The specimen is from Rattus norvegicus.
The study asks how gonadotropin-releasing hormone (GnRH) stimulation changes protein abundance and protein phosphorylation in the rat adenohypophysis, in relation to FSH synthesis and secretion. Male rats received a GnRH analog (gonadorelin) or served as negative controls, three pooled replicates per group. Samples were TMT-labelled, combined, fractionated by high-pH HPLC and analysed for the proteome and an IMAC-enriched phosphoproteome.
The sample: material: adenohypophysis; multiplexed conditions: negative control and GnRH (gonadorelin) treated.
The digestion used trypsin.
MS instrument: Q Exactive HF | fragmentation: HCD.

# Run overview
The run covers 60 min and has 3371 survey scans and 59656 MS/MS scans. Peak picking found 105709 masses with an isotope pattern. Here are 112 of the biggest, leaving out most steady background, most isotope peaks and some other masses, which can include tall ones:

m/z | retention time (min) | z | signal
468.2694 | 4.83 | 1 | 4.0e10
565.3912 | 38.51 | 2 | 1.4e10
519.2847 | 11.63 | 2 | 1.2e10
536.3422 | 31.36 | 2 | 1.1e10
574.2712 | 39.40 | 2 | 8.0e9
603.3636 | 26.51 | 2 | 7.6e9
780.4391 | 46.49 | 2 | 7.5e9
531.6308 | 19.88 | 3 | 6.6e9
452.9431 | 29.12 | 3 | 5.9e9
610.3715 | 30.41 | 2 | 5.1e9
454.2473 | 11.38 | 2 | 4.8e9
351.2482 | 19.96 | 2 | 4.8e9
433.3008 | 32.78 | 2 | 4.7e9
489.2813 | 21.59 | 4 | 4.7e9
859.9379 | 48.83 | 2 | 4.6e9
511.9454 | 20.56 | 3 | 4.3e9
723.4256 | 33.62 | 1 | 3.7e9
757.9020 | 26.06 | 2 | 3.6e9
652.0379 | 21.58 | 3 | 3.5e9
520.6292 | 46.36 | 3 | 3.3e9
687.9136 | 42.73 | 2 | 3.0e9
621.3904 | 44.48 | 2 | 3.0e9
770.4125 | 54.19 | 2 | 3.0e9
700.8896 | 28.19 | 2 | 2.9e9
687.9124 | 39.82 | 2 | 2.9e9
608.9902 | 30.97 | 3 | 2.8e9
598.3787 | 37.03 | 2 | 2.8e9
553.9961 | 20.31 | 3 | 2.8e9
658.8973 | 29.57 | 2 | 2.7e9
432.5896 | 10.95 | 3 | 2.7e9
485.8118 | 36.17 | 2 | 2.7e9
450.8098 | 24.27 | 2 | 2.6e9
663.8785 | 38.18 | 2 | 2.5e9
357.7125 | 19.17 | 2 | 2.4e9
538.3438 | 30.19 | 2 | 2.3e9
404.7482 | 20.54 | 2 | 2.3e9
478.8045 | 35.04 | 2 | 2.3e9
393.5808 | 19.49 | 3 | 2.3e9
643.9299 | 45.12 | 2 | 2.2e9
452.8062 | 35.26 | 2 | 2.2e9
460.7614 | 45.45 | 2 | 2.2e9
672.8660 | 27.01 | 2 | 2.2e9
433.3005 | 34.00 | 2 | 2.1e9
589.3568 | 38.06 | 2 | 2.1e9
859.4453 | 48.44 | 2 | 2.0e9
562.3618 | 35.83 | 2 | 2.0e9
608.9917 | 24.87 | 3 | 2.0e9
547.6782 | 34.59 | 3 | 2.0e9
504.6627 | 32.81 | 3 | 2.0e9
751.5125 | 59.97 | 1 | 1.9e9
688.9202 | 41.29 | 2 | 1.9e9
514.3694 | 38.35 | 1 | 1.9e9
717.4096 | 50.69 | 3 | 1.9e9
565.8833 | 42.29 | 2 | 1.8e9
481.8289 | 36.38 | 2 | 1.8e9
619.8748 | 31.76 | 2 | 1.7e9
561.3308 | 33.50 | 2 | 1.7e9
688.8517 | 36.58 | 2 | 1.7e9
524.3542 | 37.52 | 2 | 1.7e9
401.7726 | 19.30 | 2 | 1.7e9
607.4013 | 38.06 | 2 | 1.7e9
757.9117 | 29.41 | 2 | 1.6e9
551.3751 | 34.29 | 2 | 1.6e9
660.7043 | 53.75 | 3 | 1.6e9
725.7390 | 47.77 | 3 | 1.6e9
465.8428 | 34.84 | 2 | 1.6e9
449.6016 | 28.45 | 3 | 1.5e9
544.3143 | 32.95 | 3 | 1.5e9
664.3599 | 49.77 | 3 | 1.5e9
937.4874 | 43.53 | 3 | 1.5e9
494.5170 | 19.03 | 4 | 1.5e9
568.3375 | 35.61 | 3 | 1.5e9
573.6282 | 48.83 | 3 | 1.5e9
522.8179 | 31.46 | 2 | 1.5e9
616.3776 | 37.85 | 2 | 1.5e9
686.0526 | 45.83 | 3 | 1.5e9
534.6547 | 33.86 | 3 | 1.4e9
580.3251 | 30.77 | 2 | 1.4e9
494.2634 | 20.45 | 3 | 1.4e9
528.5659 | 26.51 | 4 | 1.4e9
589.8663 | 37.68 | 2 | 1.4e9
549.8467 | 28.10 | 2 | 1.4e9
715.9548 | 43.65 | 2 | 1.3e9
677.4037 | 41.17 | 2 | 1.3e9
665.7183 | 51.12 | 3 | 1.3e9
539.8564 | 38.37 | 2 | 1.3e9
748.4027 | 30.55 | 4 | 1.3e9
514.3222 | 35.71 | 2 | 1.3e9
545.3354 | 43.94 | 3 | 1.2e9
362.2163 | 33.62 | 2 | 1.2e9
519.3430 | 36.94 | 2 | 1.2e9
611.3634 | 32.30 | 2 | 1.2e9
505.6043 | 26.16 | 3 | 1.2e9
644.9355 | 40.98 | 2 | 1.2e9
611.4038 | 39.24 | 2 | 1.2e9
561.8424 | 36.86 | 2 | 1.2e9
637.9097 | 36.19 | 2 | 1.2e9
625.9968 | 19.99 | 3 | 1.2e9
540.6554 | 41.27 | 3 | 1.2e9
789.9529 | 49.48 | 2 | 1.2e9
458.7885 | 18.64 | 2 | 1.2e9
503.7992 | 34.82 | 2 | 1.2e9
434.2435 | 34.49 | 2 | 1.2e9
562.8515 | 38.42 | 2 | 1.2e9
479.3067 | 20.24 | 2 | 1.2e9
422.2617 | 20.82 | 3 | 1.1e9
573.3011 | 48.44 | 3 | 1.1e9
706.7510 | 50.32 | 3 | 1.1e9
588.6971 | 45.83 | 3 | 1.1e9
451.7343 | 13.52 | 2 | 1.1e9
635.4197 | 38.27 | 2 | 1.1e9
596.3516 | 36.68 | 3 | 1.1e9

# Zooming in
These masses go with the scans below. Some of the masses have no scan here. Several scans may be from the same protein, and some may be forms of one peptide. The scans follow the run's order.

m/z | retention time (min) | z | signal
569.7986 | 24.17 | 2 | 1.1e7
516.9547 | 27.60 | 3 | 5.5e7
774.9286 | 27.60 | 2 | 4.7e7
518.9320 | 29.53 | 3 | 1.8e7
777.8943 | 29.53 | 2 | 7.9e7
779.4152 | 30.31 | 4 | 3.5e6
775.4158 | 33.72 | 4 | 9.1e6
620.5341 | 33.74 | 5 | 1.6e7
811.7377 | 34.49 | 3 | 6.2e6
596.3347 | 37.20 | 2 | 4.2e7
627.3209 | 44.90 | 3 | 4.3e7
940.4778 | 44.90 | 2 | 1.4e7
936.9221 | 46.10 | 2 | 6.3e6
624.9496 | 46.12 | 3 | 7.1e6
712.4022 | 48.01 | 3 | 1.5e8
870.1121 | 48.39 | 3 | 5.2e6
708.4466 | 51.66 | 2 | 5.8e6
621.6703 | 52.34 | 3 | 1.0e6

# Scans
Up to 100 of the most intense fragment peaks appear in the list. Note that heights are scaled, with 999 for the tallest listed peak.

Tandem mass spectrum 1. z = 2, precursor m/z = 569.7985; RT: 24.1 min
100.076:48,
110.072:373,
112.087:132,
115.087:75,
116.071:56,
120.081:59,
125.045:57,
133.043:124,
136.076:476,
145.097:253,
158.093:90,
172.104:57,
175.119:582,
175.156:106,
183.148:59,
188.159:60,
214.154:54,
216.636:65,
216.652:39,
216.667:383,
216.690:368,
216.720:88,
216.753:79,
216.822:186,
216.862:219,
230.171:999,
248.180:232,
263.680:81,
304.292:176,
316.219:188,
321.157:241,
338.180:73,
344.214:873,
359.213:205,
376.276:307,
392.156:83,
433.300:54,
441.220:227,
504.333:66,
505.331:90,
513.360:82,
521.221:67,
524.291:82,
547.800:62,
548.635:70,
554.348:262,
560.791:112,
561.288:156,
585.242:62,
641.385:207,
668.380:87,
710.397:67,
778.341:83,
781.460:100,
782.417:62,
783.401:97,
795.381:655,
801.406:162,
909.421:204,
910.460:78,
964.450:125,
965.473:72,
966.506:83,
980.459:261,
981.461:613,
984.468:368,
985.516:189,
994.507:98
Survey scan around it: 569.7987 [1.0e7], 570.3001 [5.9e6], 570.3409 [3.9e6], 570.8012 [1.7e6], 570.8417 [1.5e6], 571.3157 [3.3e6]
Interpretation: [+229.1629]-NPLSC[+57.0215]YR (probable)
Peak labels: 175.119 = y1 | 338.180 = y2 | 585.242 = y4 | 795.381 = y6 | 344.214 = b1 | 554.348 = b3 | 641.385 = b4 | 801.406 = b5 | 158.093 = y1-NH3 | 321.157 = y2-NH3 | 778.341 = y6-NH3 | 783.401 = b5-H2O | 316.219 = a1 | 560.791 = precursor-H2O²⁺ | 561.288 = precursor-NH3²⁺ | 112.087 = Imm-R-NH3 | 133.043 = Imm-C(cam) | 136.076 = Imm-Y | 230.171 = whole tag

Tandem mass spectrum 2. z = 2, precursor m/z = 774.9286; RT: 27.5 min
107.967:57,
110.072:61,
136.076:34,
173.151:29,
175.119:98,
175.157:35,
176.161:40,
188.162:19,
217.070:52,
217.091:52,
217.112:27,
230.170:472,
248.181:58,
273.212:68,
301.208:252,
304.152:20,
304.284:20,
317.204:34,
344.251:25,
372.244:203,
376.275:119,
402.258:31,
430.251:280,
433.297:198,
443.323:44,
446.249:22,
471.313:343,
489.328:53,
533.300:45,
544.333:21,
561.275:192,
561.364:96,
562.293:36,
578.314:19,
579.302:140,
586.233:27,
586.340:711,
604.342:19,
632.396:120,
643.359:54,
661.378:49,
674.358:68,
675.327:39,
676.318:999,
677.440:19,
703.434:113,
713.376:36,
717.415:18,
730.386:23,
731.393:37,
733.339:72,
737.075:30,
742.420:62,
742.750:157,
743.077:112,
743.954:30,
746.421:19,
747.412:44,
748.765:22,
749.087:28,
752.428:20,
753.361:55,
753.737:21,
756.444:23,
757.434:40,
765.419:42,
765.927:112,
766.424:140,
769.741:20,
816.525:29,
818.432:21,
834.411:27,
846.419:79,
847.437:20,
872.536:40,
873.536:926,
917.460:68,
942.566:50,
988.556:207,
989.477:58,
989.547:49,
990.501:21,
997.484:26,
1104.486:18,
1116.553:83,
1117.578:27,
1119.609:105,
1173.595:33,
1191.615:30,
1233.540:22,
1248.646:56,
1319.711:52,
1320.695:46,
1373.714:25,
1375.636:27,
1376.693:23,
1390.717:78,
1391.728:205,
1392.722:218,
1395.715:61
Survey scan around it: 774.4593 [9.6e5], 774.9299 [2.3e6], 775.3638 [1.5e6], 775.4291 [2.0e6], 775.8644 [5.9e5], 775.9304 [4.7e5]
Interpretation: [+229.1629]-AEMN[+0.9840]GLAAQGK[+229.1629] (secure)
Peak labels: 376.275 = y1 | 433.297 = y2 | 561.364 = y3 | 632.396 = y4 | 703.434 = y5 | 816.525 = y6 | 873.536 = y7 | 988.556 = y8 | 1119.609 = y9 | 1248.646 = y10 | 301.208 = b1 | 430.251 = b2 | 676.318 = b4 | 733.339 = b5 | 846.419 = b6 | 917.460 = b7 | 1116.553 = b9 | 1173.595 = b10 | 544.333 = y3-NH3 | 273.212 = a1 | 402.258 = a2 | 533.300 = a3 | 818.432 = a6 | 765.927 = precursor-H2O²⁺ | 766.424 = precursor-NH3²⁺ | 230.170 = whole tag

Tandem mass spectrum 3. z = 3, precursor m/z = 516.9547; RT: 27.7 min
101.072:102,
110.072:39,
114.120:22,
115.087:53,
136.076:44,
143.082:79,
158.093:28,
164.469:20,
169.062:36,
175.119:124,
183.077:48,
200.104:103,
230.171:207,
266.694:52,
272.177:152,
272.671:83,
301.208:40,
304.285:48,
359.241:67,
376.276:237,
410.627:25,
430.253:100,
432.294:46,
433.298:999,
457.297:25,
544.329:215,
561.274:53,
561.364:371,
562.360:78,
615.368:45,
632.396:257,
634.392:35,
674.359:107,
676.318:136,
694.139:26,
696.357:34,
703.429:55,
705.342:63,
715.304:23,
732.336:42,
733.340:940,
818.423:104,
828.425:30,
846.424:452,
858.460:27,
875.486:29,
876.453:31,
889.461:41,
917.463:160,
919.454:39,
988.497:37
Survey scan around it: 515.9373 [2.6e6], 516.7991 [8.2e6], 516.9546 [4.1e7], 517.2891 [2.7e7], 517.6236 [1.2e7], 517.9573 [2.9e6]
Same neutral mass as scan 2, in a different charge state and at about the same time. Recurring here: scan 2's b4, b5, b6, b7, y1, y2, y4 and y5.
Interpretation: [+229.1629]-AEMN[+0.9840]GLAAQGK[+229.1629] (secure)
Peak labels: 376.276 = y1 | 433.298 = y2 | 632.396 = y4 | 703.429 = y5 | 301.208 = b1 | 430.253 = b2 | 676.318 = b4 | 733.340 = b5 | 846.424 = b6 | 917.463 = b7 | 988.497 = b8 | 544.329 = y3-NH3 | 272.671 = y3-NH3²⁺ | 615.368 = y4-NH3 | 705.342 = a5 | 889.461 = a7 | 115.087 = int(AA-CO) | 143.082 = int(AA) | 200.104 = int(AQ) | 101.072 = Imm-Q | 230.171 = whole tag

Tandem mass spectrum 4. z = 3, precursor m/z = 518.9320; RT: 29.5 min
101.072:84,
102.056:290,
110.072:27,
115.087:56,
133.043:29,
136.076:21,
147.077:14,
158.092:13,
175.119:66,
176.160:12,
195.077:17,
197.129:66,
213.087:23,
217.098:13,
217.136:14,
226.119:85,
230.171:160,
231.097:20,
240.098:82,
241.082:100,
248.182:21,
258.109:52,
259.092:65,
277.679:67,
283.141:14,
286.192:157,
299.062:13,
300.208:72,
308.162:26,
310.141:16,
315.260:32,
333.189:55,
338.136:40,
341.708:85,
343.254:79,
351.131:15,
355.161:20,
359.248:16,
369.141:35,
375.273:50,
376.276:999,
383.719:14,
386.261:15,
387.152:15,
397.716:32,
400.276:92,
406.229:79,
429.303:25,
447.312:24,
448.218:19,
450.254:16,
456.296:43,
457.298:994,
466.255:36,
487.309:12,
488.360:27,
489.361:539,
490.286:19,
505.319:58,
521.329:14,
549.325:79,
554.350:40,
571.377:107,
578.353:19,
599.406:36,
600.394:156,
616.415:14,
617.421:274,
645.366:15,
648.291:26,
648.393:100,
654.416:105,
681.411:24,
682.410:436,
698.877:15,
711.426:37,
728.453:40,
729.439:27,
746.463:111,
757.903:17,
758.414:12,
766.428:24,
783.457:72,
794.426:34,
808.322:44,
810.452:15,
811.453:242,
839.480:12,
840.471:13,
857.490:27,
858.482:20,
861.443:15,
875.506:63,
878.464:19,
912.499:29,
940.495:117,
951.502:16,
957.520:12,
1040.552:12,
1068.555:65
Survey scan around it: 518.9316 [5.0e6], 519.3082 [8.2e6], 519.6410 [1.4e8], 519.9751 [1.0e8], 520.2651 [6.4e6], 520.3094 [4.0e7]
Interpretation: [+229.1629]-YGVVVC[+57.0215]EADTGR (probable)
Peak labels: 175.119 = y1 | 333.189 = y3 | 448.218 = y4 | 648.291 = y6 | 808.322 = y7 | 450.254 = b2 | 549.325 = b3 | 648.393 = b4 | 158.092 = y1-NH3 | 729.439 = b5-H2O | 521.329 = a3 | 102.056 = Imm-E | 133.043 = Imm-C(cam) | 136.076 = Imm-Y | 230.171 = whole tag
Probable second peptide in the scan: [+229.1629]-LGGPQEEQIK[+229.1629], 3+, precursor 519.64. Ions: 376.276 = y1 | 400.276 = b2 | 457.298 = b3 | 489.361 = y2 | 554.350 = b4 | 617.421 = y3 | 682.410 = b5 | 746.463 = y4 | 811.453 = b6 | 875.506 = y5 | 940.495 = b7 | 1068.555 = b8

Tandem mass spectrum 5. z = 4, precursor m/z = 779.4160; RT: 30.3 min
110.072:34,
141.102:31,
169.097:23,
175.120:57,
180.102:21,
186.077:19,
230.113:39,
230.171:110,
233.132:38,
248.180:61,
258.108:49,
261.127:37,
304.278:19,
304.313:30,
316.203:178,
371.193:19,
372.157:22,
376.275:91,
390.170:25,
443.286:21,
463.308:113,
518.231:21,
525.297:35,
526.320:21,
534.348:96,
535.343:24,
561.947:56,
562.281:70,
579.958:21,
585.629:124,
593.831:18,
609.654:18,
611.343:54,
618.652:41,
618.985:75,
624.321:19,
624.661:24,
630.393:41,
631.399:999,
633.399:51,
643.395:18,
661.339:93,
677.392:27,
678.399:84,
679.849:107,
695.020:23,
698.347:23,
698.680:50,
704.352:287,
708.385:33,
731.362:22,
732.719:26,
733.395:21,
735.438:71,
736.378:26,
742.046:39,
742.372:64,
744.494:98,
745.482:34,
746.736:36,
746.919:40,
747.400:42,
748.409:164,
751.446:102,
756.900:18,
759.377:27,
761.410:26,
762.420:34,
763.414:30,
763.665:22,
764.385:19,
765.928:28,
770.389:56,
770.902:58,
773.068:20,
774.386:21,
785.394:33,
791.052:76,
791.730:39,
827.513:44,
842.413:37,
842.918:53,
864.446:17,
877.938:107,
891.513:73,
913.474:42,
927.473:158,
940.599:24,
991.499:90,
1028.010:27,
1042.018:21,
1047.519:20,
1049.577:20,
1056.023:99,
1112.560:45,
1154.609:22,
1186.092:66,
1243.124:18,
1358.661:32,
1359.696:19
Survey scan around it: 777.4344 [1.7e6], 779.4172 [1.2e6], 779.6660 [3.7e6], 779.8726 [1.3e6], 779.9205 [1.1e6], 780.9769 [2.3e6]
Interpretation: [+229.1629]-GRPAPGFHHGDGPGNAVQEIM[+15.9949]IPASK[+229.1629] (secure)
Peak labels: 376.275 = y1 | 463.308 = y2 | 534.348 = y3 | 631.399 = y4 | 316.203 = y4²⁺ | 744.494 = y5 | 891.513 = y6 | 443.286 = b2 | 1049.577 = b8 | 525.297 = b8²⁺ | 593.831 = b9²⁺ | 679.849 = b11²⁺ | 756.900 = b13²⁺ | 785.394 = b14²⁺ | 842.413 = b15²⁺ | 561.947 = b15³⁺ | 877.938 = b16²⁺ | 585.629 = b16³⁺ | 927.473 = b17²⁺ | 618.652 = b17³⁺ | 991.499 = b18²⁺ | 661.339 = b18³⁺ | 1056.023 = b19²⁺ | 704.352 = b19³⁺ | 1112.560 = b20²⁺ | 742.046 = b20³⁺ | 1186.092 = b21²⁺ | 791.052 = b21³⁺ | 940.599 = y7-CH4SO | 1047.519 = b19-NH3²⁺ | 763.414 = precursor-CH4SO⁴⁺ | 141.102 = int(PA-CO) | 169.097 = int(PA) | 230.113 = int(QE-CO) | 233.132 = int(IM[+15.9949]-CO) | 258.108 = int(QE) | 261.127 = int(IM[+15.9949]) | 371.193 = int(QEI) | 372.157 = int(EIM[+15.9949]-H2O) | 390.170 = int(EIM[+15.9949]) | 518.231 = int(QEIM[+15.9949]) | 110.072 = Imm-H | 230.171 = whole tag | 562.281 = b15³⁺ isotope | 618.985 = b17³⁺ isotope | 763.665 = precursor-CH4SO⁴⁺ isotope | 842.918 = b15²⁺ isotope

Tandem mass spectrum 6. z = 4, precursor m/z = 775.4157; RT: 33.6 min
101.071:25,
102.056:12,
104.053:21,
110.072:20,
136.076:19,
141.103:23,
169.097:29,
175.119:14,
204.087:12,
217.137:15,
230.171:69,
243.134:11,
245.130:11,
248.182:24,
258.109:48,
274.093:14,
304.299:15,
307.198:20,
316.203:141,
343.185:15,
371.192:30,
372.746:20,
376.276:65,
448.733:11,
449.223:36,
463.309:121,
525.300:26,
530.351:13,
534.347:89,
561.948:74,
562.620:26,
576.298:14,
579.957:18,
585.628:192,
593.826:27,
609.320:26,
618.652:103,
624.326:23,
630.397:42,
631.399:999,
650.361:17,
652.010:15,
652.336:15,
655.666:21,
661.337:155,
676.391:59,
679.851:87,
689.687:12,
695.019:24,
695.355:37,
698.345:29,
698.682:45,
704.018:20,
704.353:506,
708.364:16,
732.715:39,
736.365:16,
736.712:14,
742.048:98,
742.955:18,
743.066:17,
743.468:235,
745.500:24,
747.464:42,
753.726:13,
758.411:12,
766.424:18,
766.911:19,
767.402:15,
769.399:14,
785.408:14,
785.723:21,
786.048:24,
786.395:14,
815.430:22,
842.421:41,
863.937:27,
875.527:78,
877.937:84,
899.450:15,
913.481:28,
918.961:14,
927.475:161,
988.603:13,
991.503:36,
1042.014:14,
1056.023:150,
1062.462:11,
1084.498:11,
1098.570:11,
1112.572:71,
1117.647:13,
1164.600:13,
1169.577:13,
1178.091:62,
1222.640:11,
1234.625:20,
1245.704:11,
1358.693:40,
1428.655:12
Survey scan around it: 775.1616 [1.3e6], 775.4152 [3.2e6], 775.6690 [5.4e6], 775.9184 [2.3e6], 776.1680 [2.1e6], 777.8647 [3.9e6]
Compared with scan 5, the neutral mass is about 16.00 Da lighter. Recurring here: that scan's b19³⁺, b20²⁺, b20³⁺, y1, y2, y3, y4 and y4²⁺. Moved by the same mass, divided by the ion's charge: scan 5's b21²⁺ to 1178.091, b21³⁺ to 785.723, y6 to 875.527.
Interpretation: [+229.1629]-GRPAPGFHHGDGPGNAVQEIMIPASK[+229.1629] (secure)
Peak labels: 376.276 = y1 | 463.309 = y2 | 534.347 = y3 | 631.399 = y4 | 316.203 = y4²⁺ | 372.746 = y5²⁺ | 875.527 = y6 | 988.603 = y7 | 1117.647 = y8 | 1245.704 = y9 | 525.300 = b8²⁺ | 593.826 = b9²⁺ | 1358.693 = b11 | 679.851 = b11²⁺ | 708.364 = b12²⁺ | 785.408 = b14²⁺ | 842.421 = b15²⁺ | 561.948 = b15³⁺ | 877.937 = b16²⁺ | 585.628 = b16³⁺ | 927.475 = b17²⁺ | 618.652 = b17³⁺ | 991.503 = b18²⁺ | 661.337 = b18³⁺ | 1056.023 = b19²⁺ | 704.353 = b19³⁺ | 1112.572 = b20²⁺ | 742.048 = b20³⁺ | 1178.091 = b21²⁺ | 785.723 = b21³⁺ | 1234.625 = b22²⁺ | 307.198 = y4-H2O²⁺ | 918.961 = b17-NH3²⁺ | 1169.577 = b21-NH3²⁺ | 141.103 = int(PA-CO) | 169.097 = int(PA) | 243.134 = int(EI) | 258.109 = int(QE) | 371.192 = int(QEI) | 101.071 = Imm-Q | 102.056 = Imm-E | 104.053 = Imm-M | 110.072 = Imm-H | 230.171 = whole tag

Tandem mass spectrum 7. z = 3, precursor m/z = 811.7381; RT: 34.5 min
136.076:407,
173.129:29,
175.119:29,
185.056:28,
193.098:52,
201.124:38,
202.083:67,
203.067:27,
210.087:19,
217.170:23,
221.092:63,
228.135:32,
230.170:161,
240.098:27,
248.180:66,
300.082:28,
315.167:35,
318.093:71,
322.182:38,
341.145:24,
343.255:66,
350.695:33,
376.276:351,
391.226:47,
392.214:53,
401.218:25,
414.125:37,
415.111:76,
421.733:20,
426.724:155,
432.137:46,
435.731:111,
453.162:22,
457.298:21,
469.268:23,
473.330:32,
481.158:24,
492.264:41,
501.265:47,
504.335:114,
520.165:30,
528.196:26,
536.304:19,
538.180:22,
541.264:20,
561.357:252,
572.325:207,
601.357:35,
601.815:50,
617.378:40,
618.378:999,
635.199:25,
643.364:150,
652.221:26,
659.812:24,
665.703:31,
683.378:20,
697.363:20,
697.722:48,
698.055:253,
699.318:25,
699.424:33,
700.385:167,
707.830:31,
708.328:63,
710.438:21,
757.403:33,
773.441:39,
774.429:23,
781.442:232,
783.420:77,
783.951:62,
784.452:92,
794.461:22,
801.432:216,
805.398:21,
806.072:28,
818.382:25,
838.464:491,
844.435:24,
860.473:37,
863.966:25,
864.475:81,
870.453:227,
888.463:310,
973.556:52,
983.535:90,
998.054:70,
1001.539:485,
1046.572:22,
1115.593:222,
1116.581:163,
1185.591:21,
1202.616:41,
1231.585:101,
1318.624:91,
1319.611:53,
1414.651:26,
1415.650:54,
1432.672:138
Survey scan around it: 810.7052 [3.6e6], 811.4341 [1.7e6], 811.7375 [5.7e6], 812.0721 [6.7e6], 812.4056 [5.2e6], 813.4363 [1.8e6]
Interpretation: [+229.1629]-IGGDAGTSLNSN[+0.9840]DYGYGGQK[+229.1629] (probable)
Peak labels: 376.276 = y1 | 504.335 = y2 | 561.357 = y3 | 618.378 = y4 | 781.442 = y5 | 391.226 = y5²⁺ | 838.464 = y6 | 501.265 = y7²⁺ | 1231.585 = y9 | 1318.624 = y10 | 659.812 = y10²⁺ | 343.255 = b1 | 457.298 = b3 | 572.325 = b4 | 643.364 = b5 | 700.385 = b6 | 801.432 = b7 | 888.463 = b8 | 1001.539 = b9 | 1115.593 = b10 | 1202.616 = b11 | 1432.672 = b13 | 601.357 = y4-NH3 | 707.830 = y11-H2O²⁺ | 783.420 = b7-H2O | 870.453 = b8-H2O | 983.535 = b9-H2O | 1185.591 = b11-NH3 | 1415.650 = b13-NH3 | 773.441 = a7 | 860.473 = a8 | 973.556 = a9 | 173.129 = int(SL-CO) | 185.056 = int(SN[+0.9840]-H2O) | 193.098 = int(YG-CO) | 201.124 = int(SL) | 202.083 = int(NS) | 203.067 = int(SN[+0.9840]) | 221.092 = int(YG) | 228.135 = int(LN) | 300.082 = int(SN[+0.9840]D-H2O) | 315.167 = int(SLN) | 318.093 = int(SN[+0.9840]D) | 432.137 = int(NSN[+0.9840]D) | 481.158 = int(SN[+0.9840]DY) | 136.076 = Imm-Y | 230.170 = whole tag

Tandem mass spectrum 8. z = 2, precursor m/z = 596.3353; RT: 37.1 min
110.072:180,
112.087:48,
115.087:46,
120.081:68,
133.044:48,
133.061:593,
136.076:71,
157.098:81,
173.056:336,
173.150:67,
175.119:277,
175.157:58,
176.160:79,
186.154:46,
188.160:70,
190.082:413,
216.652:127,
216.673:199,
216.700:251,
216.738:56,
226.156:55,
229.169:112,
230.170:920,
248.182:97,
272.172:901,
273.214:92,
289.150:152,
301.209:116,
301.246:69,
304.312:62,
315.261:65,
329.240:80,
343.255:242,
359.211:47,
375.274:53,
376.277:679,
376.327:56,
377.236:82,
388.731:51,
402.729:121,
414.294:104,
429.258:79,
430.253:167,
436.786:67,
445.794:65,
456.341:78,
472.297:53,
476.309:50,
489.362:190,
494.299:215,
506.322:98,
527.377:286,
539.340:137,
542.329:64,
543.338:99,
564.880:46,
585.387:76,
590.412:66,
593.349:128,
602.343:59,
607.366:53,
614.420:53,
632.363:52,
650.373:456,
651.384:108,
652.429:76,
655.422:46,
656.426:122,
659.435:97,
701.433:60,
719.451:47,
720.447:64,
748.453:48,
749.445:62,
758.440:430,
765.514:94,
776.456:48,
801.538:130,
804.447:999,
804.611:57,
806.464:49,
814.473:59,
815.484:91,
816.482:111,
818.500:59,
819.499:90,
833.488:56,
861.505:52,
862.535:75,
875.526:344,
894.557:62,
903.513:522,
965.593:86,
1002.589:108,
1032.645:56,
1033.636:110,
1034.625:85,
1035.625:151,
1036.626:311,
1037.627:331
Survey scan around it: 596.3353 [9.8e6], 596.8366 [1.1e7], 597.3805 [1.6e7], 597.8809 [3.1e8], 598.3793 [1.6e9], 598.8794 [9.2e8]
Interpretation: [+229.1629]-LYSGPGVVGN (secure)
Peak labels: 133.061 = y1 | 190.082 = y2 | 289.150 = y3 | 343.255 = b1 | 506.322 = b2 | 593.349 = b3 | 650.373 = b4 | 804.447 = b6 | 903.513 = b7 | 1002.589 = b8 | 173.056 = y2-NH3 | 632.363 = b4-H2O | 315.261 = a1 | 776.456 = a6 | 875.526 = a7 | 136.076 = Imm-Y | 230.170 = whole tag

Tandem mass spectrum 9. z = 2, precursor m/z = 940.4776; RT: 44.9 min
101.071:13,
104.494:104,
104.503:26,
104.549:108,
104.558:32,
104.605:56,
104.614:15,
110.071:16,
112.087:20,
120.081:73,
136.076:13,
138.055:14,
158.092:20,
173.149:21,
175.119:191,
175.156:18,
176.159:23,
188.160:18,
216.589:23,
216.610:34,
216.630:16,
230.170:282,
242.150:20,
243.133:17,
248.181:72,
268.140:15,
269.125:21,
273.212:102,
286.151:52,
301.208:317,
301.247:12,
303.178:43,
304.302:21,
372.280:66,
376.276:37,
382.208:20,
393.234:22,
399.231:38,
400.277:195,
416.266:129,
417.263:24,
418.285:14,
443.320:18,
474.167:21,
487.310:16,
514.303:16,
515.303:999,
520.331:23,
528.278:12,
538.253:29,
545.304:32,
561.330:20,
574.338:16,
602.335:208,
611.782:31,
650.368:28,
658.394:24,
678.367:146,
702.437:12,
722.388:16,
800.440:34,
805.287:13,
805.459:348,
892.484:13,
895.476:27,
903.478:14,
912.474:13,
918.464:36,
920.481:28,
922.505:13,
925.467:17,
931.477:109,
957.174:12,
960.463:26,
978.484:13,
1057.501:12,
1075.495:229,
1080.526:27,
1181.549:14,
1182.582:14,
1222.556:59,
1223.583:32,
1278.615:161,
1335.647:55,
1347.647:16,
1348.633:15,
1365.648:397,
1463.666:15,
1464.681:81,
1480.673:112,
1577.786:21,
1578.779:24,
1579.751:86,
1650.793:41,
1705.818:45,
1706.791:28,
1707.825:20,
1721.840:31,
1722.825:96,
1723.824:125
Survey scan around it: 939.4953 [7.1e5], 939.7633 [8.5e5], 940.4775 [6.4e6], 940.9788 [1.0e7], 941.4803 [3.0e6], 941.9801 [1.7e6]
Interpretation: [+229.1629]-AVDSPTC[+57.0215]DFLELQR (secure)
Peak labels: 175.119 = y1 | 303.178 = y2 | 416.266 = y3 | 545.304 = y4 | 658.394 = y5 | 805.459 = y6 | 920.481 = y7 | 1080.526 = y8 | 1278.615 = y10 | 1365.648 = y11 | 1480.673 = y12 | 1579.751 = y13 | 301.208 = b1 | 400.277 = b2 | 515.303 = b3 | 602.335 = b4 | 800.440 = b6 | 960.463 = b7 | 1075.495 = b8 | 1222.556 = b9 | 1335.647 = b10 | 1464.681 = b11 | 1577.786 = b12 | 1705.818 = b13 | 158.092 = y1-NH3 | 286.151 = y2-NH3 | 399.231 = y3-NH3 | 528.278 = y4-NH3 | 1347.647 = y11-H2O | 1348.633 = y11-NH3 | 273.212 = a1 | 372.280 = a2 | 487.310 = a3 | 574.338 = a4 | 931.477 = precursor-H2O²⁺ | 242.150 = int(LQ) | 243.133 = int(LE) | 474.167 = int(PTC[+57.0215]D) | 101.071 = Imm-Q | 112.087 = Imm-R-NH3 | 120.081 = Imm-F | 230.170 = whole tag | 1578.779 = b12 isotope

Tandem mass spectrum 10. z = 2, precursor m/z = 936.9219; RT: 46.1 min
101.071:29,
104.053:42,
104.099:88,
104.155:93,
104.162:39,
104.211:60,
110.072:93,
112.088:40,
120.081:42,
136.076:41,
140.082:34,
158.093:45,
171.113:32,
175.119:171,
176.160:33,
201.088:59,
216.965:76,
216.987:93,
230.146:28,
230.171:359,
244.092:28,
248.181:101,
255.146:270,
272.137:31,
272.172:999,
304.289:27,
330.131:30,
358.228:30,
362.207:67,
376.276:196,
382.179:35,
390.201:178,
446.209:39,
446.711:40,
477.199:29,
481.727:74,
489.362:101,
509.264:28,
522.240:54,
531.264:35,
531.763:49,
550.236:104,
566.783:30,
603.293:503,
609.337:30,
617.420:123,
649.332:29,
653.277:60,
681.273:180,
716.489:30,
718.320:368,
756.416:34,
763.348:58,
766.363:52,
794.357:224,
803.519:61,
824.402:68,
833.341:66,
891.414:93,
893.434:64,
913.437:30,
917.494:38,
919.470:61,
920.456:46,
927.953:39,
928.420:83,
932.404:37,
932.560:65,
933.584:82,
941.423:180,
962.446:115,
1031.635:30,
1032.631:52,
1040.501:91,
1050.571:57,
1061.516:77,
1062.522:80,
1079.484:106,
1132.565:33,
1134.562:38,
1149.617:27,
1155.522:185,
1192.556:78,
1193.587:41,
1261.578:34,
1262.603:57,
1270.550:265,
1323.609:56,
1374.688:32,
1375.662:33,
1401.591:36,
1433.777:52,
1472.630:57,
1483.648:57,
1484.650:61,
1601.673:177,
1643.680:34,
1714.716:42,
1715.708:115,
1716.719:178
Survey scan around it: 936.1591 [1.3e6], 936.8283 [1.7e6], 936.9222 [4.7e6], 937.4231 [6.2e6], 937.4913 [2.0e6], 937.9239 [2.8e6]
Interpretation: [+229.1629]-C[+57.0215]C[+57.0215]MLFVDDMAEPR (secure)
Peak labels: 175.119 = y1 | 272.172 = y2 | 603.293 = y5 | 718.320 = y6 | 833.341 = y7 | 1079.484 = y9 | 1323.609 = y11 | 1483.648 = y12 | 390.201 = b1 | 550.236 = b2 | 681.273 = b3 | 794.357 = b4 | 941.423 = b5 | 1040.501 = b6 | 1155.522 = b7 | 1270.550 = b8 | 1401.591 = b9 | 1472.630 = b10 | 1601.673 = b11 | 158.093 = y1-NH3 | 255.146 = y2-NH3 | 362.207 = a1 | 522.240 = a2 | 653.277 = a3 | 766.363 = a4 | 913.437 = a5 | 201.088 = int(AE) | 330.131 = int(VDD) | 477.199 = int(FVDD) | 104.053 = Imm-M | 112.088 = Imm-R-NH3 | 120.081 = Imm-F | 230.171 = whole tag | 1484.650 = y12 isotope

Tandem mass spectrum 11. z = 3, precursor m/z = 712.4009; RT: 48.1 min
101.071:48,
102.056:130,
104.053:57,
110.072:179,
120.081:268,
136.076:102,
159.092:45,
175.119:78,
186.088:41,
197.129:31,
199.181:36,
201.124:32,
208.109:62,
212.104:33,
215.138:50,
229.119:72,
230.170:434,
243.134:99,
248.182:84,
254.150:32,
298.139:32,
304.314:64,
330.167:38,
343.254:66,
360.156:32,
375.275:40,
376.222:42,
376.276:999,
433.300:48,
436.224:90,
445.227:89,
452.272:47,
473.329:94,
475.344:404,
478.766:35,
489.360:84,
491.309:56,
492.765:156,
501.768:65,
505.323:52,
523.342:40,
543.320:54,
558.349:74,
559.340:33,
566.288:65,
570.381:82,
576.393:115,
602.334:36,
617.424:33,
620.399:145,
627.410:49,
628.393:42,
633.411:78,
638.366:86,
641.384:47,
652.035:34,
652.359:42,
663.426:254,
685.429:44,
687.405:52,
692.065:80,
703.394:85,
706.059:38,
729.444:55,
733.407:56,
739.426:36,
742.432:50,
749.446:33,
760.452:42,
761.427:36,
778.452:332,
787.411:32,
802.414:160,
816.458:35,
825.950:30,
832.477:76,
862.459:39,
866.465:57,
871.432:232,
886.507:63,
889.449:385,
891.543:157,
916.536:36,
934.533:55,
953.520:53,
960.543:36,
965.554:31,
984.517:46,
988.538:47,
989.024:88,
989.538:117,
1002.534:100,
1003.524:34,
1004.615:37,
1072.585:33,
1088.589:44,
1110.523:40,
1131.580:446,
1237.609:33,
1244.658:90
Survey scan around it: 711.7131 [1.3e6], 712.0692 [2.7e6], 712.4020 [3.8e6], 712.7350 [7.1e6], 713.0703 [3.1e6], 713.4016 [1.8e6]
Interpretation: [+229.1629]-ISGAEDSIEIIDSTVK[+229.1629] (favoured) / [+229.1629]-ISGAEDSLEIIDSTVK[+229.1629] (outside chance)
Peak labels for the leading candidate: 376.276 = y1 | 475.344 = y2 | 576.393 = y3 | 663.426 = y4 | 778.452 = y5 | 891.543 = y6 | 1004.615 = y7 | 343.254 = b1 | 558.349 = b4 | 802.414 = b6 | 889.449 = b7 | 1002.534 = b8 | 1131.580 = b9 | 1244.658 = b10 | 761.427 = y5-NH3 | 871.432 = b7-H2O | 984.517 = b8-H2O | 201.124 = int(SI) | 215.138 = int(IE-CO) | 229.119 = int(ID) | 243.134 = int(IE) | 330.167 = int(SIE) | 102.056 = Imm-E | 230.170 = whole tag

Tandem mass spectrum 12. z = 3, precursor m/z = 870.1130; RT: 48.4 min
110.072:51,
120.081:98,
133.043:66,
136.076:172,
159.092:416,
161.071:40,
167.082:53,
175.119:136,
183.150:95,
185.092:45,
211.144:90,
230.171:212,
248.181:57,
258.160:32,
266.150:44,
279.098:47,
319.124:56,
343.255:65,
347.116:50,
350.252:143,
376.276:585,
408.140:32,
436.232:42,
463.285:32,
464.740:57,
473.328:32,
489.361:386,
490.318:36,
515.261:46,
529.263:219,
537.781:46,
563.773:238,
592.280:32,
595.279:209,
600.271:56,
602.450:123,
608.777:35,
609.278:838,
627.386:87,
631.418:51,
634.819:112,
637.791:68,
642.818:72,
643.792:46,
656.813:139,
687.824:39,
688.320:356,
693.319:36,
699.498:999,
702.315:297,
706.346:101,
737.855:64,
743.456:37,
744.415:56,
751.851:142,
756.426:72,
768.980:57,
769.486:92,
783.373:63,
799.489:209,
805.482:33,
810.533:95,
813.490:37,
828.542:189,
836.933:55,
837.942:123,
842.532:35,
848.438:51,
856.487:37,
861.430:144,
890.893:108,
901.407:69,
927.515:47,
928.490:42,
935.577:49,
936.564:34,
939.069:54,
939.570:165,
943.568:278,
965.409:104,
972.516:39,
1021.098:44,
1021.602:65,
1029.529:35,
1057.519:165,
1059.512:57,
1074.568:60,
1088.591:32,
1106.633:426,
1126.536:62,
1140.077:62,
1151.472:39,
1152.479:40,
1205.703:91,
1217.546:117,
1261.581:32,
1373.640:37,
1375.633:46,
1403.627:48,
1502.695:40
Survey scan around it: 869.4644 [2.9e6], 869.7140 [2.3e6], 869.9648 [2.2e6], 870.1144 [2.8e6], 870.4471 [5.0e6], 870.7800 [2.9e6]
Interpretation: [+229.1629]-LFHEDGEC[+57.0215]WVYDEPLLK[+229.1629] (secure)
Peak labels: 376.276 = y1 | 489.361 = y2 | 602.450 = y3 | 699.498 = y4 | 350.252 = y4²⁺ | 828.542 = y5 | 943.568 = y6 | 1106.633 = y7 | 1205.703 = y8 | 343.255 = b1 | 490.318 = b2 | 627.386 = b3 | 756.426 = b4 | 436.232 = b5²⁺ | 464.740 = b6²⁺ | 1057.519 = b7 | 529.263 = b7²⁺ | 1217.546 = b8 | 609.278 = b8²⁺ | 1403.627 = b9 | 702.315 = b9²⁺ | 1502.695 = b10 | 751.851 = b10²⁺ | 890.893 = b12²⁺ | 810.533 = y5-H2O | 463.285 = y6-H2O²⁺ | 600.271 = b8-H2O²⁺ | 693.319 = b9-H2O²⁺ | 1029.529 = a7 | 1375.633 = a9 | 183.150 = int(PL-CO) | 211.144 = int(PL) | 279.098 = int(YD) | 319.124 = int(C[+57.0215]W-CO) | 347.116 = int(C[+57.0215]W) | 408.140 = int(YDE) | 110.072 = Imm-H | 120.081 = Imm-F | 133.043 = Imm-C(cam) | 136.076 = Imm-Y | 159.092 = Imm-W | 230.171 = whole tag

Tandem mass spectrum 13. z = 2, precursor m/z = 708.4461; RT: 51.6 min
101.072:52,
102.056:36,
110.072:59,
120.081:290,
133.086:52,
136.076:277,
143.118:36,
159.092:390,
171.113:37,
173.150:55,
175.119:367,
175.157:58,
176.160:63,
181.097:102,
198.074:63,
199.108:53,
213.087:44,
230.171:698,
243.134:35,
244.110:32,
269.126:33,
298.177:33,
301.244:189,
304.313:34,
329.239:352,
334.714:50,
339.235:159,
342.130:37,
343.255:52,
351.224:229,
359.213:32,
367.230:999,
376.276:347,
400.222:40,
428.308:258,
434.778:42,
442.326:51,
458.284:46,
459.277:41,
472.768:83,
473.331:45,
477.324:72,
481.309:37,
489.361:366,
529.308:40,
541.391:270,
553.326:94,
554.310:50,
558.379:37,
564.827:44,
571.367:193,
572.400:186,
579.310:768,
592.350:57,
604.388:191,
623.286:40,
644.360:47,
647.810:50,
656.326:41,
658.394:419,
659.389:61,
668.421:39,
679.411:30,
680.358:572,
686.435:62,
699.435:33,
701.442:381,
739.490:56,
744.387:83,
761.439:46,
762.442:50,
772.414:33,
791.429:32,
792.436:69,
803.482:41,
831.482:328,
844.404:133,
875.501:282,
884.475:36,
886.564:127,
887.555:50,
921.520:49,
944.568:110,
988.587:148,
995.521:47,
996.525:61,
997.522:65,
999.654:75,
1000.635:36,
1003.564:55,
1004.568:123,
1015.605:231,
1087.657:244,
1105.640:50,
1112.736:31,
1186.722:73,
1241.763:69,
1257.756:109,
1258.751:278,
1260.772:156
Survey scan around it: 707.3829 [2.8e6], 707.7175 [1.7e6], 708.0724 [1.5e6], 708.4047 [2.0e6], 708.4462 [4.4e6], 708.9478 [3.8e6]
Interpretation: [+229.1629]-VVLPTFILER (secure)
Peak labels: 175.119 = y1 | 875.501 = y7 | 988.587 = y8 | 1087.657 = y9 | 329.239 = b1 | 428.308 = b2 | 541.391 = b3 | 739.490 = b5 | 886.564 = b6 | 999.654 = b7 | 1112.736 = b8 | 1241.763 = b9 | 400.222 = y3-NH3 | 659.389 = y5-H2O | 301.244 = a1 | 699.435 = precursor-H2O²⁺ | 102.056 = Imm-E | 120.081 = Imm-F | 230.171 = whole tag

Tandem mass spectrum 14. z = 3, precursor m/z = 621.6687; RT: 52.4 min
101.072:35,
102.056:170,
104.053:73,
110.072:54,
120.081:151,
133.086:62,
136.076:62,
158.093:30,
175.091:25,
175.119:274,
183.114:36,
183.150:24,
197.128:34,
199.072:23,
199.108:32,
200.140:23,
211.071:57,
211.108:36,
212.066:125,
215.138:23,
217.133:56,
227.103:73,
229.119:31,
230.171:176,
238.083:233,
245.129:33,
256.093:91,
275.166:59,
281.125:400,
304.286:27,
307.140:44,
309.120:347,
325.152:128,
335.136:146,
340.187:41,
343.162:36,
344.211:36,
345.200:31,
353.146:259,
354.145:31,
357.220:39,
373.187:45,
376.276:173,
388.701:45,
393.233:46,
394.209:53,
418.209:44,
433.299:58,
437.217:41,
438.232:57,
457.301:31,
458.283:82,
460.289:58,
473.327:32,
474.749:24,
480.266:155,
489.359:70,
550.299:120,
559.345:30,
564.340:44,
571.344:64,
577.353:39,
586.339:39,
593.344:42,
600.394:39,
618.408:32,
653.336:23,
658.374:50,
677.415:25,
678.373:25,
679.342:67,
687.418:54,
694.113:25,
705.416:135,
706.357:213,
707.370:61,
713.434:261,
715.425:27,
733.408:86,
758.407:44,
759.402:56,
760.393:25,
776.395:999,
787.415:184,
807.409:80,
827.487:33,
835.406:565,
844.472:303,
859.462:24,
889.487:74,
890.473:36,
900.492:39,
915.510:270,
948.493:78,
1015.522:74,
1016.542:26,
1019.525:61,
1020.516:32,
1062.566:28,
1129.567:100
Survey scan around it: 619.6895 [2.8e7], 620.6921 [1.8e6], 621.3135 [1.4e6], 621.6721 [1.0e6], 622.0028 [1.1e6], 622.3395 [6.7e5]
Interpretation: [+229.1629]-YSPEEIAMAT[-18.0106]VTALR (probable)
Peak labels: 175.119 = y1 | 460.289 = y4 | 713.434 = y7 | 357.220 = y7²⁺ | 844.472 = y8 | 915.510 = y9 | 393.233 = b1 | 480.266 = b2 | 706.357 = b4 | 835.406 = b5 | 948.493 = b6 | 1019.525 = b7 | 158.093 = y1-NH3 | 807.409 = a5 | 102.056 = Imm-E | 104.053 = Imm-M | 136.076 = Imm-Y | 230.171 = whole tag

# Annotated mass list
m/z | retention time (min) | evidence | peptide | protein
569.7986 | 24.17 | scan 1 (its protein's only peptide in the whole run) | [+229.1629]-NPLSC[+57.0215]YR | Afm (rests on one peptide)
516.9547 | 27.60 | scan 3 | [+229.1629]-AEMN[+0.9840]GLAAQGK[+229.1629] | Aldoc
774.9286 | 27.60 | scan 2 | [+229.1629]-AEMN[+0.9840]GLAAQGK[+229.1629] | Aldoc
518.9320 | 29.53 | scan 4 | [+229.1629]-YGVVVC[+57.0215]EADTGR | Gmppb
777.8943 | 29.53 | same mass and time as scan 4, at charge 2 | [+229.1629]-YGVVVC[+57.0215]EADTGR | Gmppb
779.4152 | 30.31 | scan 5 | [+229.1629]-GRPAPGFHHGDGPGNAVQEIM[+15.9949]IPASK[+229.1629] | Fubp1
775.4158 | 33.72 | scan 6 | [+229.1629]-GRPAPGFHHGDGPGNAVQEIMIPASK[+229.1629] | Fubp1
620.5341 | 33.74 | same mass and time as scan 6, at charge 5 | [+229.1629]-GRPAPGFHHGDGPGNAVQEIMIPASK[+229.1629] | Fubp1
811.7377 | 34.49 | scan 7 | [+229.1629]-IGGDAGTSLNSN[+0.9840]DYGYGGQK[+229.1629] | Fubp1
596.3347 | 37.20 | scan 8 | [+229.1629]-LYSGPGVVGN | Gmppb
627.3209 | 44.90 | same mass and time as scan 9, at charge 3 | [+229.1629]-AVDSPTC[+57.0215]DFLELQR | Ccar2
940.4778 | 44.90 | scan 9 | [+229.1629]-AVDSPTC[+57.0215]DFLELQR | Ccar2
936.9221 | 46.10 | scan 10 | [+229.1629]-C[+57.0215]C[+57.0215]MLFVDDMAEPR | Ccar2
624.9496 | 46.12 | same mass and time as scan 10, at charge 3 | [+229.1629]-C[+57.0215]C[+57.0215]MLFVDDMAEPR | Ccar2
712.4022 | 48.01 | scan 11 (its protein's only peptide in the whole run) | [+229.1629]-ISGAEDSIEIIDSTVK[+229.1629] (I or L uncertain) | 60S ribosomal protein L7a (A0A0G2K6A5) (rests on one peptide)
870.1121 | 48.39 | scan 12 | [+229.1629]-LFHEDGEC[+57.0215]WVYDEPLLK[+229.1629] | Osbpl9
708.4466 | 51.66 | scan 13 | [+229.1629]-VVLPTFILER | Osbpl9
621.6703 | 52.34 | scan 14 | [+229.1629]-YSPEEIAMAT[-18.0106]VTALR | Aldoc

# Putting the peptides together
- Scans 2, 3 and 14: 2 peptides of Fructose-bisphosphate aldolase C (Aldoc, P09117). These scans cover residues 244-258 and 332-342 of its 363 residues.
- Scans 4 and 8: 2 peptides of Mannose-1-phosphate guanylyltransferase catalytic subunit beta (Gmppb, A6I329). These scans cover residues 144-155 and 244-253 of its 360 residues.
- Scans 5, 6 and 7: 2 peptides of Far upstream element-binding protein 1 (Fubp1, Q32PX7). These scans cover residues 41-60 and 166-191 of its 639 residues.
- Scans 9 and 10: 2 peptides of Cell cycle and apoptosis regulator 2 (Ccar2, F1LM55). These scans cover residues 232-245 and 324-336 of its 922 residues.
- Scans 12 and 13: 2 peptides of Oxysterol-binding protein (Osbpl9, A0A8I6ANM6). These scans cover residues 414-423 and 736-752 of its 759 residues.